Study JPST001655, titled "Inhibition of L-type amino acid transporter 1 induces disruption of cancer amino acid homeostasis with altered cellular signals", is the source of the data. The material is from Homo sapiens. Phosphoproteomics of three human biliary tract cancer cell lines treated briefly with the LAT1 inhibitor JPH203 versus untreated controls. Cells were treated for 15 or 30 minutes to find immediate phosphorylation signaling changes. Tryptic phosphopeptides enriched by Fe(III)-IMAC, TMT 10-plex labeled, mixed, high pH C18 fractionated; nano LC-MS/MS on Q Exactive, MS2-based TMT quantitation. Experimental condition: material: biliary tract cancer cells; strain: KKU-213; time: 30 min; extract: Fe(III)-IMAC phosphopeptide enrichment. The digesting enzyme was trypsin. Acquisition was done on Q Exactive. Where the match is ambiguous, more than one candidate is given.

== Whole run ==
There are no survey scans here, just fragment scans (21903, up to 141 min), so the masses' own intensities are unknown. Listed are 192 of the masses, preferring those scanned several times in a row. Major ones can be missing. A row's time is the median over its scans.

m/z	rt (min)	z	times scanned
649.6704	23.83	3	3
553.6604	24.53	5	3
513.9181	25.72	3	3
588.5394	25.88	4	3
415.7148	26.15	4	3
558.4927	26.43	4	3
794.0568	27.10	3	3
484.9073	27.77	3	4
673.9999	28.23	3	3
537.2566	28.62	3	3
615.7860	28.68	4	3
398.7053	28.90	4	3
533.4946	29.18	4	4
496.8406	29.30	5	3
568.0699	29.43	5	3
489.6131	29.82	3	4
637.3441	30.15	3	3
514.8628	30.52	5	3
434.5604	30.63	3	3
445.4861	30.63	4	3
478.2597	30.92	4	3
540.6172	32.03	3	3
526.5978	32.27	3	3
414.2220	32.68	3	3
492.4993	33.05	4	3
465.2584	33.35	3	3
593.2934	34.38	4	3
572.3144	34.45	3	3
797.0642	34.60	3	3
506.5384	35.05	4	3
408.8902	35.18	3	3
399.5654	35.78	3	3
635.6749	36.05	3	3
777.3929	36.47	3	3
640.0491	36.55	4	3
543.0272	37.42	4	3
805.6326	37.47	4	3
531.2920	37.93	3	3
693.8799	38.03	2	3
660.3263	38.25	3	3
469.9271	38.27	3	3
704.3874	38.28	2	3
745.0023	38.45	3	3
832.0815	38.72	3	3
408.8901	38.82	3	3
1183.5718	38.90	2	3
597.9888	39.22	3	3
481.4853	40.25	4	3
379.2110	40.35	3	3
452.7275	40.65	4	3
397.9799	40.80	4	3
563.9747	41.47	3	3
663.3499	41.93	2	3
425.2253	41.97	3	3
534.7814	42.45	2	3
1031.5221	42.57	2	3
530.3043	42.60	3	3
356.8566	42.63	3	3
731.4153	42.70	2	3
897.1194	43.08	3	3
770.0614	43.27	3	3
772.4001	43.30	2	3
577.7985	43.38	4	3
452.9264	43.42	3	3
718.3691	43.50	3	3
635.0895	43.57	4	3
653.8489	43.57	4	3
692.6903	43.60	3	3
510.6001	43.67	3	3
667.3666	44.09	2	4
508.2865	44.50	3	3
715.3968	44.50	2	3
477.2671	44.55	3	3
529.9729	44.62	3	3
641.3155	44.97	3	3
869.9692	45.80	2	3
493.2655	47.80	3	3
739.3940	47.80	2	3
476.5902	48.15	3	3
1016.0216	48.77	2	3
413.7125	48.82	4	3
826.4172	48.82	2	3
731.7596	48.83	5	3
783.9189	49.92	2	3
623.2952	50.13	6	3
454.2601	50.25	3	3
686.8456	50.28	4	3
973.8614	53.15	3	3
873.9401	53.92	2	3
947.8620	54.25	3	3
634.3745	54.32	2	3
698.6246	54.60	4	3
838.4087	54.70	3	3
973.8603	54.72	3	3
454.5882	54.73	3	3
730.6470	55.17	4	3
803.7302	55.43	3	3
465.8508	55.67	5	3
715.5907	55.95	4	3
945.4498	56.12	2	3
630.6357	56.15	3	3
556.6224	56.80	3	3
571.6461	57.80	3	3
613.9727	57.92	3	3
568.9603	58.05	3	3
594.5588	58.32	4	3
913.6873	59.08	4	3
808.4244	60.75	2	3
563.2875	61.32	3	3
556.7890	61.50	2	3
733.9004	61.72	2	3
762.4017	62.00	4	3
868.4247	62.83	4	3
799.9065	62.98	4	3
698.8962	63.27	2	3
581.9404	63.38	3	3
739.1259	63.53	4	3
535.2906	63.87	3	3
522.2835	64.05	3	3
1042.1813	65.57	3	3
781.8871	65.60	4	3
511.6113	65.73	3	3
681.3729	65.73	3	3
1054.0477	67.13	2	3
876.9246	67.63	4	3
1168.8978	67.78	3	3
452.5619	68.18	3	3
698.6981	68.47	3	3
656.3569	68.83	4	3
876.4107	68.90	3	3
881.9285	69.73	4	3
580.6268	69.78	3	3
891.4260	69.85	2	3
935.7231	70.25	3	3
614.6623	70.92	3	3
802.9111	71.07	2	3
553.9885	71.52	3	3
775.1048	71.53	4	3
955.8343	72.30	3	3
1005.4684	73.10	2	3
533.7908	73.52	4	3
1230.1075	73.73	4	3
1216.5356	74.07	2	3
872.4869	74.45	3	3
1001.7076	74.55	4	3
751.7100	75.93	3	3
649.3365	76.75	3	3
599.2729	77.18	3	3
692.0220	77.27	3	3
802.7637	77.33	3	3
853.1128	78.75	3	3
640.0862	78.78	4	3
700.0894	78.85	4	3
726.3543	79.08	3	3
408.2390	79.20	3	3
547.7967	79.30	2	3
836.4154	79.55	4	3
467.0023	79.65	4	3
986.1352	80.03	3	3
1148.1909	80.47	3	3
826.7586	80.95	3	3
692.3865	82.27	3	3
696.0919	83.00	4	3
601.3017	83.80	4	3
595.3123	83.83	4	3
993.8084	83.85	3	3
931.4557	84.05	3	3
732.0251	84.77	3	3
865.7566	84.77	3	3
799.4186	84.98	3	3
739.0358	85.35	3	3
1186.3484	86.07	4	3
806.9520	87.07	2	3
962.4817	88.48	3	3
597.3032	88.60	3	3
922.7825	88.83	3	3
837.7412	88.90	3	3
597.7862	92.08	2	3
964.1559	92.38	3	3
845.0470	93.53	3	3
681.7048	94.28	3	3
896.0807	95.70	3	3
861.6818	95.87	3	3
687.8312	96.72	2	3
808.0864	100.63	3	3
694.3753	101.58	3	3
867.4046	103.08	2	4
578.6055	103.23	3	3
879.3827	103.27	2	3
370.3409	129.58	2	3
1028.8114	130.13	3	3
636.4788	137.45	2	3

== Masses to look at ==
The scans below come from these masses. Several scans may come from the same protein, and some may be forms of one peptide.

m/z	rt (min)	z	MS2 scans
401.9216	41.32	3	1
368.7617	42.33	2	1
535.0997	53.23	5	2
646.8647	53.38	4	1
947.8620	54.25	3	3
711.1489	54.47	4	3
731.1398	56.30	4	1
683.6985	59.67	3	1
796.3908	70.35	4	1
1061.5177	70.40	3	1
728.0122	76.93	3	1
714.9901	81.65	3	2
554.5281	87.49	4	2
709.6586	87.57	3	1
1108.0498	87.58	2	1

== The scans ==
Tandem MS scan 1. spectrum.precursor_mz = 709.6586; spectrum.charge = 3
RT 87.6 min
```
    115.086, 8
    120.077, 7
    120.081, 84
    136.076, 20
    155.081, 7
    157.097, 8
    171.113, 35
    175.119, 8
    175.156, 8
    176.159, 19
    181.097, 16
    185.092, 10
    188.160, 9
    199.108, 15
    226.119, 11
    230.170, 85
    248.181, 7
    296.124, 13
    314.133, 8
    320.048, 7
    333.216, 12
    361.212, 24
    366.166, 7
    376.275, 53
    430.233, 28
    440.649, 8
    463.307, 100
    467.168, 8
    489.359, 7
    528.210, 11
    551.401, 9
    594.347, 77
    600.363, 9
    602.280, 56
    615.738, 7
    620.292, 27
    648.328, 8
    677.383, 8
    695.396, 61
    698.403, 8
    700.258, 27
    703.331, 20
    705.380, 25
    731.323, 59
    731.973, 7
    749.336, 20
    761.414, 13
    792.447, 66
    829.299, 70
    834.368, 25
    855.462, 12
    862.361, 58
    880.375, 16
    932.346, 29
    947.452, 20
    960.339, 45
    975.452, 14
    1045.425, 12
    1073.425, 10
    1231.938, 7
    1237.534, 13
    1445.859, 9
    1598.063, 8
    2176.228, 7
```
Proposed sequence: [+229.1629]-MS[+79.9663]GDEMIFDPTMSK[+229.1629]
How sure: firm
Peak labels: 120.081 imm(F), 171.113 internal PT-CO, 181.097 internal PT-H2O, 199.108 internal PT, 230.170 whole tag, 296.124 internal DPT-H2O, 314.133 internal DPT, 333.216 a1+, 361.212 b1+, 376.275 y1+, 430.233 b2-H3PO4+, 463.307 y2+, 528.210 b2+, 594.347 y3+, 602.280 b4-H3PO4+, 677.383 y4-H2O+, 695.396 y4+, 700.258 b4+, 731.323 b5-H3PO4+, 792.447 y5+, 829.299 b5+, 862.361 b6-H3PO4+, 932.346 a6+, 960.339 b6+, 975.452 b7-H3PO4+, 1045.425 a7+, 1073.425 b7+, 1237.534 b9-H3PO4+

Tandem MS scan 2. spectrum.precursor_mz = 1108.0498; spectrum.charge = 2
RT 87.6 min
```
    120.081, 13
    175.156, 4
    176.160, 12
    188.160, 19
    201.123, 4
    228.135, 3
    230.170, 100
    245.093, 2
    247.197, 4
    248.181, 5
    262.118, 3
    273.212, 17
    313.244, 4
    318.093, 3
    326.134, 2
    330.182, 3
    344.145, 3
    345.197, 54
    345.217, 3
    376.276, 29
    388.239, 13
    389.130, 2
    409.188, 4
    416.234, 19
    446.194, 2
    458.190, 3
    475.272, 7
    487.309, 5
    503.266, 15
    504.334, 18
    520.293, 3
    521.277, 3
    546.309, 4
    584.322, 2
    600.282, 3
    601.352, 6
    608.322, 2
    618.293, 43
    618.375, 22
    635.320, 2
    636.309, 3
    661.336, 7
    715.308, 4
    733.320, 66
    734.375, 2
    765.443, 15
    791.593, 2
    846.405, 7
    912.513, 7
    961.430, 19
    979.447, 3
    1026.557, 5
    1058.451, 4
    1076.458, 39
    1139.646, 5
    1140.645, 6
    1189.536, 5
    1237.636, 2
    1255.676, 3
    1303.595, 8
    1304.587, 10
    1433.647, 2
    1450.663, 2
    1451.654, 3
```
Proposed sequence: [+229.1629]-DASDDLDDLNFFNQK[+229.1629]
How sure: firm
Peak labels: 120.081 imm(F), 228.135 internal LN, 230.170 whole tag, 262.118 internal NF, 318.093 internal SDD, 344.145 internal DDL, 345.197 b1+, 376.276 y1+, 388.239 a2+, 389.130 internal ASDD, 409.188 internal NFF, 416.234 b2+, 458.190 internal DDLN, 475.272 a3+, 487.309 y2-NH3+, 503.266 b3+, 504.334 y2+, 600.282 b4-H2O+, 601.352 y3-NH3+, 618.293 b4+, 618.375 y3+, 715.308 b5-H2O+, 733.320 b5+, 765.443 y4+, 846.405 b6+, 912.513 y5+, 961.430 b7+, 1026.557 y6+, 1058.451 b8-H2O+, 1076.458 b8+, 1139.646 y7+, 1140.645 y7+ isotope, 1189.536 b9+, 1237.636 y8-NH3+, 1303.595 b10+, 1304.587 b10+ isotope, 1450.663 b11+

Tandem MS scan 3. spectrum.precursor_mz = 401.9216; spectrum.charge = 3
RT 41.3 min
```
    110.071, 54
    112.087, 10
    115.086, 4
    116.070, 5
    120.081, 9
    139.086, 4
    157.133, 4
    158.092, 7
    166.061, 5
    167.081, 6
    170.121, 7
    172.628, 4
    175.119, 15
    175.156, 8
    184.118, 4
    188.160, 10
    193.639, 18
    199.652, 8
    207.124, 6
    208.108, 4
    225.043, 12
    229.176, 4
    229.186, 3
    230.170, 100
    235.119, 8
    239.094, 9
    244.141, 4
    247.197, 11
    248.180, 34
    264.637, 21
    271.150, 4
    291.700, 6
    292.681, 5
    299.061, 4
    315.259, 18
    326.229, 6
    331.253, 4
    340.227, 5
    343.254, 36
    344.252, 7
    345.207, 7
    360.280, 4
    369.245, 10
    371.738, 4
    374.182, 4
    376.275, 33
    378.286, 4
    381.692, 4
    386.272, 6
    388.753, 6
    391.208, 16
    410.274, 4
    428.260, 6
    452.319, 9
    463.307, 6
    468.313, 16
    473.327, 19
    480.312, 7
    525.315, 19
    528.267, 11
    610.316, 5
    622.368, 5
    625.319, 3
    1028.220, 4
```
Proposed sequence: [+229.1629]-RVPPPALS[-18.0106]R
How sure: good
Peak labels: 112.087 imm(R-NH3), 158.092 y1-NH3+, 175.119 y1+, 193.639 b1++, 230.170 whole tag, 244.141 y2+, 291.700 b3++, 340.227 b4++, 386.272 b1+, 388.753 b5++, 428.260 y4+, 468.313 b2-NH3+, 525.315 y5+, 622.368 y6+

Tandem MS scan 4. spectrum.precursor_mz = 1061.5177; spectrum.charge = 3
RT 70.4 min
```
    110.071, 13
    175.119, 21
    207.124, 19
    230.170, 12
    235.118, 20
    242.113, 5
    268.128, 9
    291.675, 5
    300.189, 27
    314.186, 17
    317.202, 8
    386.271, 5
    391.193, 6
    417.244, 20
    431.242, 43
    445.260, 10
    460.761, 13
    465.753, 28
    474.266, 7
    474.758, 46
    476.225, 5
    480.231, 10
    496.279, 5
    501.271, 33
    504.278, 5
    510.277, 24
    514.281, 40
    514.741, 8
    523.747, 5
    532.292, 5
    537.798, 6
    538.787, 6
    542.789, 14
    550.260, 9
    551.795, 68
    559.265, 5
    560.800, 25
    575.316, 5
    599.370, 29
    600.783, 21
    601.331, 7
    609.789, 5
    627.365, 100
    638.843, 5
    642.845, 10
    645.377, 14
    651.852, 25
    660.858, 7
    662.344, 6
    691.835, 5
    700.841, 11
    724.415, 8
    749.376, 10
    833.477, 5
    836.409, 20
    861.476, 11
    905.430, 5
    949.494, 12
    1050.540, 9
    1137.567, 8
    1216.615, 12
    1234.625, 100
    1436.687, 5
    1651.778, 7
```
Proposed sequence: [+229.1629]-SQS[+79.9663]LPHSATVTLGGTSDPSTLSSSALSER
How sure: good
Not ruled out: [+229.1629]-SQSLPHS[+79.9663]ATVTLGGTSDPSTLSSSALSER [speculative]
The fragments leave the site open.
Peak labels under the best match: 110.071 imm(H), 175.119 y1+, 207.124 internal PH-CO, 230.170 whole tag, 235.118 internal PH, 317.202 b1+, 391.193 y3+, 431.242 b6-H3PO4++, 445.260 b2+, 474.758 b7-H3PO4++, 480.231 b6++, 504.278 y4+, 510.277 b8-H3PO4++, 514.281 b3-H3PO4+, 514.741 b7-H2O++, 523.747 b7++, 550.260 b8-H2O++, 559.265 b8++, 560.800 b9-H3PO4++, 575.316 y5+, 600.783 b9-H2O++, 609.789 b9++, 627.365 b4-H3PO4+, 660.858 b11-H3PO4++, 662.344 y6+, 700.841 b11-H2O++, 724.415 b5-H3PO4+, 749.376 y7+, 836.409 y8+, 861.476 b6-H3PO4+, 949.494 y9+, 1050.540 y10+, 1137.567 y11+, 1216.615 y12-H2O+, 1234.625 y12+, 1436.687 y14+, 1651.778 y17+

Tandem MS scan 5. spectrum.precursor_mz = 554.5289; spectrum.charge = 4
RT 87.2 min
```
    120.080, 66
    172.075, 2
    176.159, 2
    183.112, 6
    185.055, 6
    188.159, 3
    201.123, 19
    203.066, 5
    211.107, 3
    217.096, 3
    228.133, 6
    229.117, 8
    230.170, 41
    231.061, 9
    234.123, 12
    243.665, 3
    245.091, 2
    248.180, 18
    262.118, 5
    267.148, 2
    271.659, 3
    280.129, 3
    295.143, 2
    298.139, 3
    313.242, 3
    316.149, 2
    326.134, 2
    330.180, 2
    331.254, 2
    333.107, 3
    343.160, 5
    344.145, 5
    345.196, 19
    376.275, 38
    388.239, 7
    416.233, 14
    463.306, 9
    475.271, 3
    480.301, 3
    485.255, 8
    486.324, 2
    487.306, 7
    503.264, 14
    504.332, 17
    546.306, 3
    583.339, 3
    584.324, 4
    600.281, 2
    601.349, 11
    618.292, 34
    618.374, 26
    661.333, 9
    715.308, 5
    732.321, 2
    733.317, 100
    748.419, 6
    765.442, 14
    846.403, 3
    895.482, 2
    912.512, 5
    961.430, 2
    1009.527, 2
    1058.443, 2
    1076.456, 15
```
Same neutral mass as scan 2, in a different charge state and at about the same time. Recurring here: that scan's b6+, b7+, b8+, y1+, y2+, y3+, y4+ and y5+.
Proposed sequence: [+229.1629]-DASDDLDDLNFFNQK[+229.1629]
How sure: firm
Peak labels: 120.080 imm(F), 185.055 internal SD-H2O, 201.123 internal DL-CO, 203.066 internal SD, 228.133 internal LN, 229.117 internal DL, 230.170 whole tag, 231.061 internal DD, 234.123 internal NF-CO, 262.118 internal NF, 267.148 internal FF-CO, 295.143 internal FF, 343.160 internal DLN, 344.145 internal DDL, 345.196 b1+, 376.275 y1+, 388.239 a2+, 416.233 b2+, 475.271 a3+, 485.255 b3-H2O+, 486.324 y2-H2O+, 487.306 y2-NH3+, 503.264 b3+, 504.332 y2+, 600.281 b4-H2O+, 601.349 y3-NH3+, 618.292 b4+, 618.374 y3+, 715.308 b5-H2O+, 733.317 b5+, 748.419 y4-NH3+, 765.442 y4+, 846.403 b6+, 895.482 y5-NH3+, 912.512 y5+, 961.430 b7+, 1009.527 y6-NH3+, 1058.443 b8-H2O+, 1076.456 b8+

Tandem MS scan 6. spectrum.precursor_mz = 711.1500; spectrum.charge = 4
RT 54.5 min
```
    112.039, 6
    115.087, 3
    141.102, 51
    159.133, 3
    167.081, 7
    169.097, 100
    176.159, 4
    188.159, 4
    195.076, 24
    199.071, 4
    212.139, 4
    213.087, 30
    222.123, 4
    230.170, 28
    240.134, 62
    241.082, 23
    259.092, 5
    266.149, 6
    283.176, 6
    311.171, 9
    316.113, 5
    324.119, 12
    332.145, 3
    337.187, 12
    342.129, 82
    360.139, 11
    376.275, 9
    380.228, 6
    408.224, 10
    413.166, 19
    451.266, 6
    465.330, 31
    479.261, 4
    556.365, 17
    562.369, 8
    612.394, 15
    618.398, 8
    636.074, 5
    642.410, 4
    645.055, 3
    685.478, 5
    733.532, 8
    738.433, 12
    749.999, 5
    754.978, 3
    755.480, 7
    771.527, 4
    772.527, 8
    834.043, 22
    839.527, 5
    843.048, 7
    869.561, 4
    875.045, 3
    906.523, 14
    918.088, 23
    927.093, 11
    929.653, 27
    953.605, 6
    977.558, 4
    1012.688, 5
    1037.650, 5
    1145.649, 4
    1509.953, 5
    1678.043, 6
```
Proposed sequence: [+42.0106]-SETAPAAPAAPAPAEK[+229.1629]T[+79.9663]PVK[+229.1629]K[+229.1629]
How sure: firm
Peak labels: 230.170 whole tag, 240.134 internal APA, 241.082 b2-H2O+, 259.092 b2+, 266.149 internal PAP, 311.171 internal APAA, 332.145 a3+, 337.187 internal PAAP, 342.129 b3-H2O+, 360.139 b3+, 376.275 y1+, 408.224 internal PAAPA, 413.166 b4-H2O+, 465.330 y4++, 479.261 internal PAAPAA, 645.055 y11+++, 685.478 y6-H3PO4++, 733.532 y2+, 749.999 y7-H3PO4++, 834.043 y9-H3PO4++, 869.561 y10-H3PO4++, 918.088 y11-H3PO4++, 929.653 y4+, 953.605 y12-H3PO4++, 1012.688 y5-H3PO4+, 1037.650 y14-H3PO4++

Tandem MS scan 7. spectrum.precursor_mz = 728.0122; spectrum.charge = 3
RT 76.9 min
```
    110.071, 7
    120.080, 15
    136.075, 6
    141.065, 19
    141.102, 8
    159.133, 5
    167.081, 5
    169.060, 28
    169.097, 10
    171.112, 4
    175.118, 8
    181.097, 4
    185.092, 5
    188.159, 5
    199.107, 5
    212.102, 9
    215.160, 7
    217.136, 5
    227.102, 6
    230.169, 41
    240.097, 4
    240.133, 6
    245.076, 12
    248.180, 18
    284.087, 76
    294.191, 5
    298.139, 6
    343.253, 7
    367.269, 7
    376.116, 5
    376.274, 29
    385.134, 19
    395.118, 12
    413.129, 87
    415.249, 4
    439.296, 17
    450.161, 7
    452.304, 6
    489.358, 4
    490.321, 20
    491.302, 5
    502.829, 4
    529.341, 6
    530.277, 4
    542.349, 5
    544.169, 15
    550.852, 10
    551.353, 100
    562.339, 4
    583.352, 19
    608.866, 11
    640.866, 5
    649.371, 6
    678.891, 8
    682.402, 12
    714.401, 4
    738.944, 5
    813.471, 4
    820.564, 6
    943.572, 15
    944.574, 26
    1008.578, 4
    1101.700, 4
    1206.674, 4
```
Proposed sequence: [+42.0106]-S[+79.9663]GDEMIFDPTM[+15.9949]SK[+229.1629]K[+229.1629]
How sure: firm
Peak labels: 120.080 imm(F), 169.060 b2-H3PO4+, 230.169 whole tag, 284.087 b3-H3PO4+, 367.269 y2++, 376.116 internal DEM, 376.274 y1+, 413.129 b4-H3PO4+, 544.169 b5-H3PO4+, 551.353 y6-CH4SO++, 583.352 y6++, 608.866 y7-CH4SO++, 640.866 y7++, 682.402 y8-CH4SO++, 714.401 y8++, 820.564 y3+, 1101.700 y6-CH4SO+

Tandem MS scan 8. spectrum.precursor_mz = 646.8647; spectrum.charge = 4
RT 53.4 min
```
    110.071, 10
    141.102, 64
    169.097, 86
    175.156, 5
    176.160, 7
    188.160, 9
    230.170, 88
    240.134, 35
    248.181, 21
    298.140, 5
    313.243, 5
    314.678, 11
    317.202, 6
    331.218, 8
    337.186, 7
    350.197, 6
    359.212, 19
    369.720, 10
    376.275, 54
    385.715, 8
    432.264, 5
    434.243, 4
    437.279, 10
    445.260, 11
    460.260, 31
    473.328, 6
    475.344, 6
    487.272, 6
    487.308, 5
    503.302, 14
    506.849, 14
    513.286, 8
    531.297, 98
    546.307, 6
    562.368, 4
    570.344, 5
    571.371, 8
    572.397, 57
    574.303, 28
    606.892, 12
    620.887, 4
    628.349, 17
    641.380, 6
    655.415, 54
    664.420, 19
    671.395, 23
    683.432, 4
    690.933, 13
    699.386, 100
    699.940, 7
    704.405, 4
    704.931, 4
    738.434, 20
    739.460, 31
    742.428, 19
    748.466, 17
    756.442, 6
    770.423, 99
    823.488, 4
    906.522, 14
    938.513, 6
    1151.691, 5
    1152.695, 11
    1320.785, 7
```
Proposed sequence: [+229.1629]-ETAPAAPAAPAPAEK[+229.1629]T[+79.9663]PVK[+229.1629]
How sure: firm
Peak labels: 141.102 internal AP-CO, 169.097 internal AP, 230.170 whole tag, 240.134 internal APA, 298.140 internal PAE, 331.218 a1+, 337.186 internal PAAP, 359.212 b1+, 376.275 y1+, 432.264 a2+, 460.260 b2+, 475.344 y2+, 487.308 internal EK[+229.1629], 503.302 a3+, 506.849 y5-H3PO4++, 513.286 b3-H2O+, 531.297 b3+, 571.371 y6-H3PO4++, 572.397 y3+, 606.892 y7-H3PO4++, 628.349 b4+, 655.415 y8-H3PO4++, 671.395 a5+, 690.933 y9-H3PO4++, 699.386 b5+, 704.405 y8++, 739.460 y10-H3PO4++, 742.428 a6+, 770.423 b6+, 823.488 internal PAPAEK[+229.1629], 938.513 b8+

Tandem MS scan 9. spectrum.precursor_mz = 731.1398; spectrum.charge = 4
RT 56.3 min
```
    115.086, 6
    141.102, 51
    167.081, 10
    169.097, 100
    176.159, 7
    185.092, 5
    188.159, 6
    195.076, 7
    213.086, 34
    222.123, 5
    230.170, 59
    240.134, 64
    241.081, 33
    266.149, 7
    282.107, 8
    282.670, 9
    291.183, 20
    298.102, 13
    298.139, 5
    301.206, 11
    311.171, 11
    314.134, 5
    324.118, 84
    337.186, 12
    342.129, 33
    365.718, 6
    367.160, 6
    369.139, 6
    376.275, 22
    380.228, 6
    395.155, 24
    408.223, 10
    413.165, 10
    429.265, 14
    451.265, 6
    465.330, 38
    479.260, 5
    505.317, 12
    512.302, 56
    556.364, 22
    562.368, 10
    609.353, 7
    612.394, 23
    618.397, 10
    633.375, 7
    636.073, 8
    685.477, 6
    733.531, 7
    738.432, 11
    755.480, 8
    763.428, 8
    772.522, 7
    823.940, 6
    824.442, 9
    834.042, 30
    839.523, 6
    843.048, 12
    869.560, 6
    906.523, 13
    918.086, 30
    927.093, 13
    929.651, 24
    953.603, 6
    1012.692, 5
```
Against scan 6, this peptide measures about 79.96 Da heavier. Recurring here: scan 6's y1+, y2+, y4+ and y4++.
Proposed sequence: [+42.0106]-SET[+79.9663]APAAPAAPAPAEK[+229.1629]T[+79.9663]PVK[+229.1629]K[+229.1629]
How sure: tentative
Not ruled out: [+42.0106]-S[+79.9663]ETAPAAPAAPAPAEK[+229.1629]T[+79.9663]PVK[+229.1629]K[+229.1629] [tentative]
The fragments leave the site open.
Peak labels under the best match: 230.170 whole tag, 240.134 internal APA, 241.081 b2-H2O+, 266.149 internal PAP, 298.139 internal PAE, 311.171 internal APAA, 337.186 internal PAAP, 342.129 b3-H3PO4+, 376.275 y1+, 408.223 internal PAAPA, 413.165 b4-H3PO4+, 465.330 y4++, 479.260 internal PAAPAA, 685.477 y6-H3PO4++, 733.531 y2+, 834.042 y9-H3PO4++, 869.560 y10-H3PO4++, 918.086 y11-H3PO4++, 929.651 y4+, 953.603 y12-H3PO4++, 1012.692 y5-H3PO4+

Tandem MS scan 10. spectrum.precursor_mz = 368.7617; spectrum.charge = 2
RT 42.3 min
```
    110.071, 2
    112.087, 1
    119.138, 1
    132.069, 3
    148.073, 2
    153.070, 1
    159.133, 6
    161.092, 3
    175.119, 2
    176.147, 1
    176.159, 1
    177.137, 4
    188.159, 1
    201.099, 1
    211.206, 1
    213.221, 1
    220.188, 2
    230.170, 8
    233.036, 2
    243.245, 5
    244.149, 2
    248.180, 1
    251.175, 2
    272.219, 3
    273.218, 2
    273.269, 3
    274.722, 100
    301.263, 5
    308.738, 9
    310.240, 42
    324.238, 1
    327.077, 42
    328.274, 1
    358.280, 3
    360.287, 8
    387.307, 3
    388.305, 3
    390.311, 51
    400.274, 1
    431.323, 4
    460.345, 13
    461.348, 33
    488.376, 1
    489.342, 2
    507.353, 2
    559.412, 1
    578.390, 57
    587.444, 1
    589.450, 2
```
Proposed sequence: not identified

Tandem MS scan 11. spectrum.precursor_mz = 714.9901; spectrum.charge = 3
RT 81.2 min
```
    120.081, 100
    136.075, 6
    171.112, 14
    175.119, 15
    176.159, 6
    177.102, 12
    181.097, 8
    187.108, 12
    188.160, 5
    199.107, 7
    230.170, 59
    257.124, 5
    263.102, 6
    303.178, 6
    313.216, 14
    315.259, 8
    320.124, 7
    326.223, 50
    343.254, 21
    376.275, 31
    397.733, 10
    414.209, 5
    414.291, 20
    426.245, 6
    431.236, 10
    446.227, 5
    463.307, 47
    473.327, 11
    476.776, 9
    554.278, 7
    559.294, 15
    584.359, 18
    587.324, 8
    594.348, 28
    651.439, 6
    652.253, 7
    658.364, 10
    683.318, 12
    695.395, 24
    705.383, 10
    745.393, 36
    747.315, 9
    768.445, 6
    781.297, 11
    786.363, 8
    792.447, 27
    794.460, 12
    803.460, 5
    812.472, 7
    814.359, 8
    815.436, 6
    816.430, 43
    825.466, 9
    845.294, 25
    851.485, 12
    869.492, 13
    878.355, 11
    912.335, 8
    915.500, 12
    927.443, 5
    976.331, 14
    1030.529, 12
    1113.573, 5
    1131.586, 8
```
Compared with scan 1, this peptide measures about 15.99 Da heavier. The peaks in common include scan 1's y1+, y2+, y3+, y4+ and y5+. Moved by the same mass: scan 1's b5+ to 845.294, b6+ to 976.331.
Proposed sequence: [+229.1629]-M[+15.9949]S[+79.9663]GDEMIFDPTMSK[+229.1629]
How sure: firm
Peak labels: 120.081 imm(F), 230.170 whole tag, 376.275 y1+, 446.227 b2-H3PO4+, 463.307 y2+, 594.348 y3+, 652.253 b4-CH4SO+, 695.395 y4+, 747.315 b5-H3PO4+, 781.297 b5-CH4SO+, 792.447 y5+, 845.294 b5+, 878.355 b6-H3PO4+, 912.335 b6-CH4SO+, 976.331 b6+

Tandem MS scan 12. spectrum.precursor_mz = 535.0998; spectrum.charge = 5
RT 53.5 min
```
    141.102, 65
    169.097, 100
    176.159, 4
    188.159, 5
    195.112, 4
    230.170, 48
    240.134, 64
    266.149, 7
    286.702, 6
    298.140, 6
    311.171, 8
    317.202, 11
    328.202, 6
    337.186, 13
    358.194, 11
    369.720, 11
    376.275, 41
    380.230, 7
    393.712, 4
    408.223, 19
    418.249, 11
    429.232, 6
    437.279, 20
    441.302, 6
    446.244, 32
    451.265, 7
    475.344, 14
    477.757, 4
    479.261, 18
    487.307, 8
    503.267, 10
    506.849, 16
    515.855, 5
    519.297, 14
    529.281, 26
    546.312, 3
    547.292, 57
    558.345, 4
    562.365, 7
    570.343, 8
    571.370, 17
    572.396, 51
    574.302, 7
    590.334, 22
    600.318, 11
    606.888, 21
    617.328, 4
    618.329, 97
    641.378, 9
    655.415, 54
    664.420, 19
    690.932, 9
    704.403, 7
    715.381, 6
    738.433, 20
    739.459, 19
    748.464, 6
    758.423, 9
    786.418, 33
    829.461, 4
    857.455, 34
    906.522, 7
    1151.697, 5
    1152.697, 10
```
Relative to scan 8, the neutral mass is about 87.03 Da heavier. Recurring here: scan 8's y1+, y2+, y3+ and y8++. Moved by the same mass: that scan's b1+ to 446.244 (b2+ here), b2+ to 547.292 (b3+ here), b3+ to 618.329 (b4+ here), b4+ to 715.381 (b5+ here), b5+ to 786.418 (b6+ here).
Proposed sequence: [+229.1629]-SETAPAAPAAPAPAEK[+229.1629]T[+79.9663]PVK[+229.1629]
How sure: firm
Peak labels: 141.102 internal AP-CO, 169.097 internal AP, 230.170 whole tag, 240.134 internal APA, 266.149 internal PAP, 286.702 y3++, 298.140 internal PAE, 311.171 internal APAA, 317.202 b1+, 337.186 internal PAAP, 376.275 y1+, 408.223 internal PAAPA, 418.249 a2+, 446.244 b2+, 475.344 y2+, 479.261 internal PAAPAA, 487.307 internal EK[+229.1629], 506.849 y5-H3PO4++, 519.297 a3+, 529.281 b3-H2O+, 547.292 b3+, 558.345 internal AEK[+229.1629], 571.370 y6-H3PO4++, 572.396 y3+, 590.334 a4+, 600.318 b4-H2O+, 606.888 y7-H3PO4++, 618.329 b4+, 655.415 y8-H3PO4++, 690.932 y9-H3PO4++, 704.403 y8++, 715.381 b5+, 739.459 y10-H3PO4++, 758.423 a6+, 786.418 b6+, 829.461 a7+, 857.455 b7+

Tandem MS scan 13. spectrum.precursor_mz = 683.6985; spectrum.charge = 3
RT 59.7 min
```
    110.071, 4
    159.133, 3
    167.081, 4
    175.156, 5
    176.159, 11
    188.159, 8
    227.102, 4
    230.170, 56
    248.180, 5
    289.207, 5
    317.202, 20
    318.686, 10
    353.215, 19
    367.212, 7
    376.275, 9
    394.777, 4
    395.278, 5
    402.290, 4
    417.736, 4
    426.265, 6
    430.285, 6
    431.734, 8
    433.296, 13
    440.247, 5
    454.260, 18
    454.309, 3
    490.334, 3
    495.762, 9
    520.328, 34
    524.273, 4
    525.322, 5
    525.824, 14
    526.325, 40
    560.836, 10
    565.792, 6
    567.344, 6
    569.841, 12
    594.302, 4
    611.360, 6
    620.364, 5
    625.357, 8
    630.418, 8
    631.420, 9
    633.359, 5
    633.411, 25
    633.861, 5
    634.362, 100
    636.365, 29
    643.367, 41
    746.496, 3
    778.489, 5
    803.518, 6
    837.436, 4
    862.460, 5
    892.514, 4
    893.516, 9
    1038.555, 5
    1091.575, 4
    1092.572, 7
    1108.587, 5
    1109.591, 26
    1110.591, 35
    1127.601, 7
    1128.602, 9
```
Proposed sequence: [+229.1629]-SHLS[+79.9663]PEQGTGIISGK[+229.1629]
How sure: firm
Peak labels: 110.071 imm(H), 230.170 whole tag, 289.207 a1+, 317.202 b1+, 318.686 b4-H3PO4++, 367.212 b5-H3PO4++, 376.275 y1+, 426.265 a2+, 431.734 b6-H3PO4++, 433.296 y2+, 454.260 b2+, 495.762 b7-H3PO4++, 520.328 y3+, 524.273 b8-H3PO4++, 567.344 b3+, 633.411 y4+, 636.365 b4-H3PO4+, 746.496 y5+, 803.518 y6+, 862.460 b6-H3PO4+

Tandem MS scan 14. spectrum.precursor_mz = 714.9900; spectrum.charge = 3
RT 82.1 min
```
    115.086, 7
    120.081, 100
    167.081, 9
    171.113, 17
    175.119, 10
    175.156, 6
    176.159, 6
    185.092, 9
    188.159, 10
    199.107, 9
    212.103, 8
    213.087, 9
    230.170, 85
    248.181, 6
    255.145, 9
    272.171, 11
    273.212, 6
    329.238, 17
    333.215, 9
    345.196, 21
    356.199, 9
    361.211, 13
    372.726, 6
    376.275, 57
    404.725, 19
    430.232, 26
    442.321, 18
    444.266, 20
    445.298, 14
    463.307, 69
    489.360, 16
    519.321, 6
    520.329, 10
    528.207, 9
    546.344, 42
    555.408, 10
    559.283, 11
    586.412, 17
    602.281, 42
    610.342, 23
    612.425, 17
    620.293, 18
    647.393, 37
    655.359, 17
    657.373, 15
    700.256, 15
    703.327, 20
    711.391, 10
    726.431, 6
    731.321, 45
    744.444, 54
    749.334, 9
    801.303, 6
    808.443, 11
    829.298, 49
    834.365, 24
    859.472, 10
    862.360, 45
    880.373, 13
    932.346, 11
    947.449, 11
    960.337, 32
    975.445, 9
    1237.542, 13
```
Relative to scan 1, the neutral mass is about 15.99 Da heavier. The peaks in common include scan 1's b1+, b2+, b4+, b5+, b6+, y1+ and y2+. Shifted by that mass: that scan's y3+ to 610.342, y4+ to 711.391, y5+ to 808.443.
Proposed sequence: [+229.1629]-MS[+79.9663]GDEMIFDPTM[+15.9949]SK[+229.1629]
How sure: firm
Peak labels: 120.081 imm(F), 171.113 internal PT-CO, 185.092 internal DP-CO, 199.107 internal PT, 213.087 internal DP, 230.170 whole tag, 333.215 a1+, 356.199 y4++, 361.211 b1+, 372.726 y5-CH4SO++, 376.275 y1+, 404.725 y5++, 430.232 b2-H3PO4+, 445.298 y2-H2O+, 463.307 y2+, 528.207 b2+, 546.344 y3-CH4SO+, 602.281 b4-H3PO4+, 610.342 y3+, 647.393 y4-CH4SO+, 700.256 b4+, 711.391 y4+, 731.321 b5-H3PO4+, 744.444 y5-CH4SO+, 801.303 a5+, 808.443 y5+, 829.298 b5+, 859.472 y6-CH4SO+, 862.360 b6-H3PO4+, 932.346 a6+, 960.337 b6+, 975.445 b7-H3PO4+, 1237.542 b9-H3PO4+

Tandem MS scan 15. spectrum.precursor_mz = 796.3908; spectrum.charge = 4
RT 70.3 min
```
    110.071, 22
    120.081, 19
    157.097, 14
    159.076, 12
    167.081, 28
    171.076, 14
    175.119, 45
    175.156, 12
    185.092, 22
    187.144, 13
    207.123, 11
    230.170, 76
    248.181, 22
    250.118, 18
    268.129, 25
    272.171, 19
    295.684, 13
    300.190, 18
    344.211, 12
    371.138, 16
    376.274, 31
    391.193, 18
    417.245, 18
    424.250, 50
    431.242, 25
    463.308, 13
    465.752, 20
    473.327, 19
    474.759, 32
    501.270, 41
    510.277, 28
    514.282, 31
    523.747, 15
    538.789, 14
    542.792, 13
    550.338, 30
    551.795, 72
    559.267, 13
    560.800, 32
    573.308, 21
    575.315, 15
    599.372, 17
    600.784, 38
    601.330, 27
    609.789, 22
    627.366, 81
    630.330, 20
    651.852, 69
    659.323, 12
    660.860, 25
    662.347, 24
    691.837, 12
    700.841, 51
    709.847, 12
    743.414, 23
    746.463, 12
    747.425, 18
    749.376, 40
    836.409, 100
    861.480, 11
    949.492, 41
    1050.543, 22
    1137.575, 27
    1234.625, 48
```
The same neutral mass as scan 4, in a different charge state and at about the same time. Recurring here: that scan's y5+, y6+, y7+, y8+, y9+, y10+, y11+ and y12+.
Proposed sequence: [+229.1629]-SQS[+79.9663]LPHSATVTLGGTSDPSTLSSSALSER
How sure: tentative
Not ruled out: [+229.1629]-S[+79.9663]QSLPHSATVTLGGTSDPSTLSSSALSER [tentative]
The fragments leave the site open.
Peak labels under the best match: 110.071 imm(H), 157.097 internal PS-CO, 159.076 internal SA, 167.081 internal PS-H2O, 175.119 y1+, 185.092 internal PS, 230.170 whole tag, 391.193 y3+, 431.242 b6-H3PO4++, 474.759 b7-H3PO4++, 510.277 b8-H3PO4++, 514.282 b3-H3PO4+, 523.747 b7++, 559.267 b8++, 560.800 b9-H3PO4++, 575.315 y5+, 600.784 b9-H2O++, 609.789 b9++, 627.366 b4-H3PO4+, 659.323 b10++, 660.860 b11-H3PO4++, 662.347 y6+, 700.841 b11-H2O++, 709.847 b11++, 749.376 y7+, 836.409 y8+, 861.480 b6-H3PO4+, 949.492 y9+, 1050.543 y10+, 1137.575 y11+, 1234.625 y12+

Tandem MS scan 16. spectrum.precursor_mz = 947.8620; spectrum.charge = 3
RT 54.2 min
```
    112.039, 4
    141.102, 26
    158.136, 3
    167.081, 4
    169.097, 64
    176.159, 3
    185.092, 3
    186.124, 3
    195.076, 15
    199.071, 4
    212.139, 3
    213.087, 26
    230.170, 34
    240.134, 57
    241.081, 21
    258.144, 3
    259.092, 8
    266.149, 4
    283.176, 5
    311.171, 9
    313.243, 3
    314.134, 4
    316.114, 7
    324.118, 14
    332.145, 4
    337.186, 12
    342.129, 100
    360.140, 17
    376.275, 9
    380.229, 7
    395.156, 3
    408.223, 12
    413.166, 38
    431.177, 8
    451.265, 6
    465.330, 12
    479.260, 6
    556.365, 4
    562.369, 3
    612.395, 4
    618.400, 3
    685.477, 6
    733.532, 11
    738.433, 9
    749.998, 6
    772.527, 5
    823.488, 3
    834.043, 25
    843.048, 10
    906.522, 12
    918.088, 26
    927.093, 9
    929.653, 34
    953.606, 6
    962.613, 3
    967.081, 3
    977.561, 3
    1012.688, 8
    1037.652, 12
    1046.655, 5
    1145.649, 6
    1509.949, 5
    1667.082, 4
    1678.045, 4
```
Same neutral mass as scan 6, at another charge and at about the same time. Recurring here: scan 6's b2+, b3+, y1+, y2+, y4+ and y4++.
Proposed sequence: [+42.0106]-SETAPAAPAAPAPAEK[+229.1629]T[+79.9663]PVK[+229.1629]K[+229.1629]
How sure: firm
Peak labels: 141.102 internal AP-CO, 169.097 internal AP, 230.170 whole tag, 240.134 internal APA, 241.081 b2-H2O+, 259.092 b2+, 266.149 internal PAP, 311.171 internal APAA, 332.145 a3+, 337.186 internal PAAP, 342.129 b3-H2O+, 360.140 b3+, 376.275 y1+, 408.223 internal PAAPA, 413.166 b4-H2O+, 431.177 b4+, 465.330 y4++, 479.260 internal PAAPAA, 685.477 y6-H3PO4++, 733.532 y2+, 749.998 y7-H3PO4++, 823.488 internal PAPAEK[+229.1629], 834.043 y9-H3PO4++, 918.088 y11-H3PO4++, 929.653 y4+, 953.606 y12-H3PO4++, 967.081 y11++, 1012.688 y5-H3PO4+, 1037.652 y14-H3PO4++, 1667.082 y9-H3PO4+

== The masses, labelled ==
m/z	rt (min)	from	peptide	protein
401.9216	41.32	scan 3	[+229.1629]-RVPPPALS[-18.0106]R	EIF3A
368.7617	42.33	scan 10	unknown	-
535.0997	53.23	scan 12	[+229.1629]-SETAPAAPAAPAPAEK[+229.1629]T[+79.9663]PVK[+229.1629]	H1-4
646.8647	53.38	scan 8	[+229.1629]-ETAPAAPAAPAPAEK[+229.1629]T[+79.9663]PVK[+229.1629]	H1-4
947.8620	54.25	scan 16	[+42.0106]-SETAPAAPAAPAPAEK[+229.1629]T[+79.9663]PVK[+229.1629]K[+229.1629]	H1-4
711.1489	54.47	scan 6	[+42.0106]-SETAPAAPAAPAPAEK[+229.1629]T[+79.9663]PVK[+229.1629]K[+229.1629]	H1-4
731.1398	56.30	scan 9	[+42.0106]-SET[+79.9663]APAAPAAPAPAEK[+229.1629]T[+79.9663]PVK[+229.1629]K[+229.1629] (site uncertain)	H1-4
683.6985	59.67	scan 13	[+229.1629]-SHLS[+79.9663]PEQGTGIISGK[+229.1629]	ZBTB8A
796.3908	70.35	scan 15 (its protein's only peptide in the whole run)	[+229.1629]-SQS[+79.9663]LPHSATVTLGGTSDPSTLSSSALSER (site uncertain)	TBC1D22A (rests on one peptide)
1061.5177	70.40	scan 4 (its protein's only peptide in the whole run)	[+229.1629]-SQS[+79.9663]LPHSATVTLGGTSDPSTLSSSALSER (site uncertain)	TBC1D22A (rests on one peptide)
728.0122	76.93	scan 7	[+42.0106]-S[+79.9663]GDEMIFDPTM[+15.9949]SK[+229.1629]K[+229.1629]	EIF2S2
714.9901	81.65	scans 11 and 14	[+229.1629]-MS[+79.9663]GDEMIFDPTM[+15.9949]SK[+229.1629]	EIF2S2
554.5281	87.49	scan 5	[+229.1629]-DASDDLDDLNFFNQK[+229.1629]	EIF2S2
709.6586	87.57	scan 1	[+229.1629]-MS[+79.9663]GDEMIFDPTMSK[+229.1629]	EIF2S2
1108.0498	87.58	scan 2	[+229.1629]-DASDDLDDLNFFNQK[+229.1629]	EIF2S2

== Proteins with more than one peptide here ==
- Scans 1, 2, 5, 7, 11 and 14: 3 peptides of Eukaryotic translation initiation factor 2 subunit 2 (EIF2S2, P20042). These scans cover residues 1-15 and 65-79 of its 333 residues.
- Scans 6, 8, 9, 12 and 16: 3 peptides of Histone H1.4 (H1-4, P10412). These scans cover residues 2-22 of its 219 residues.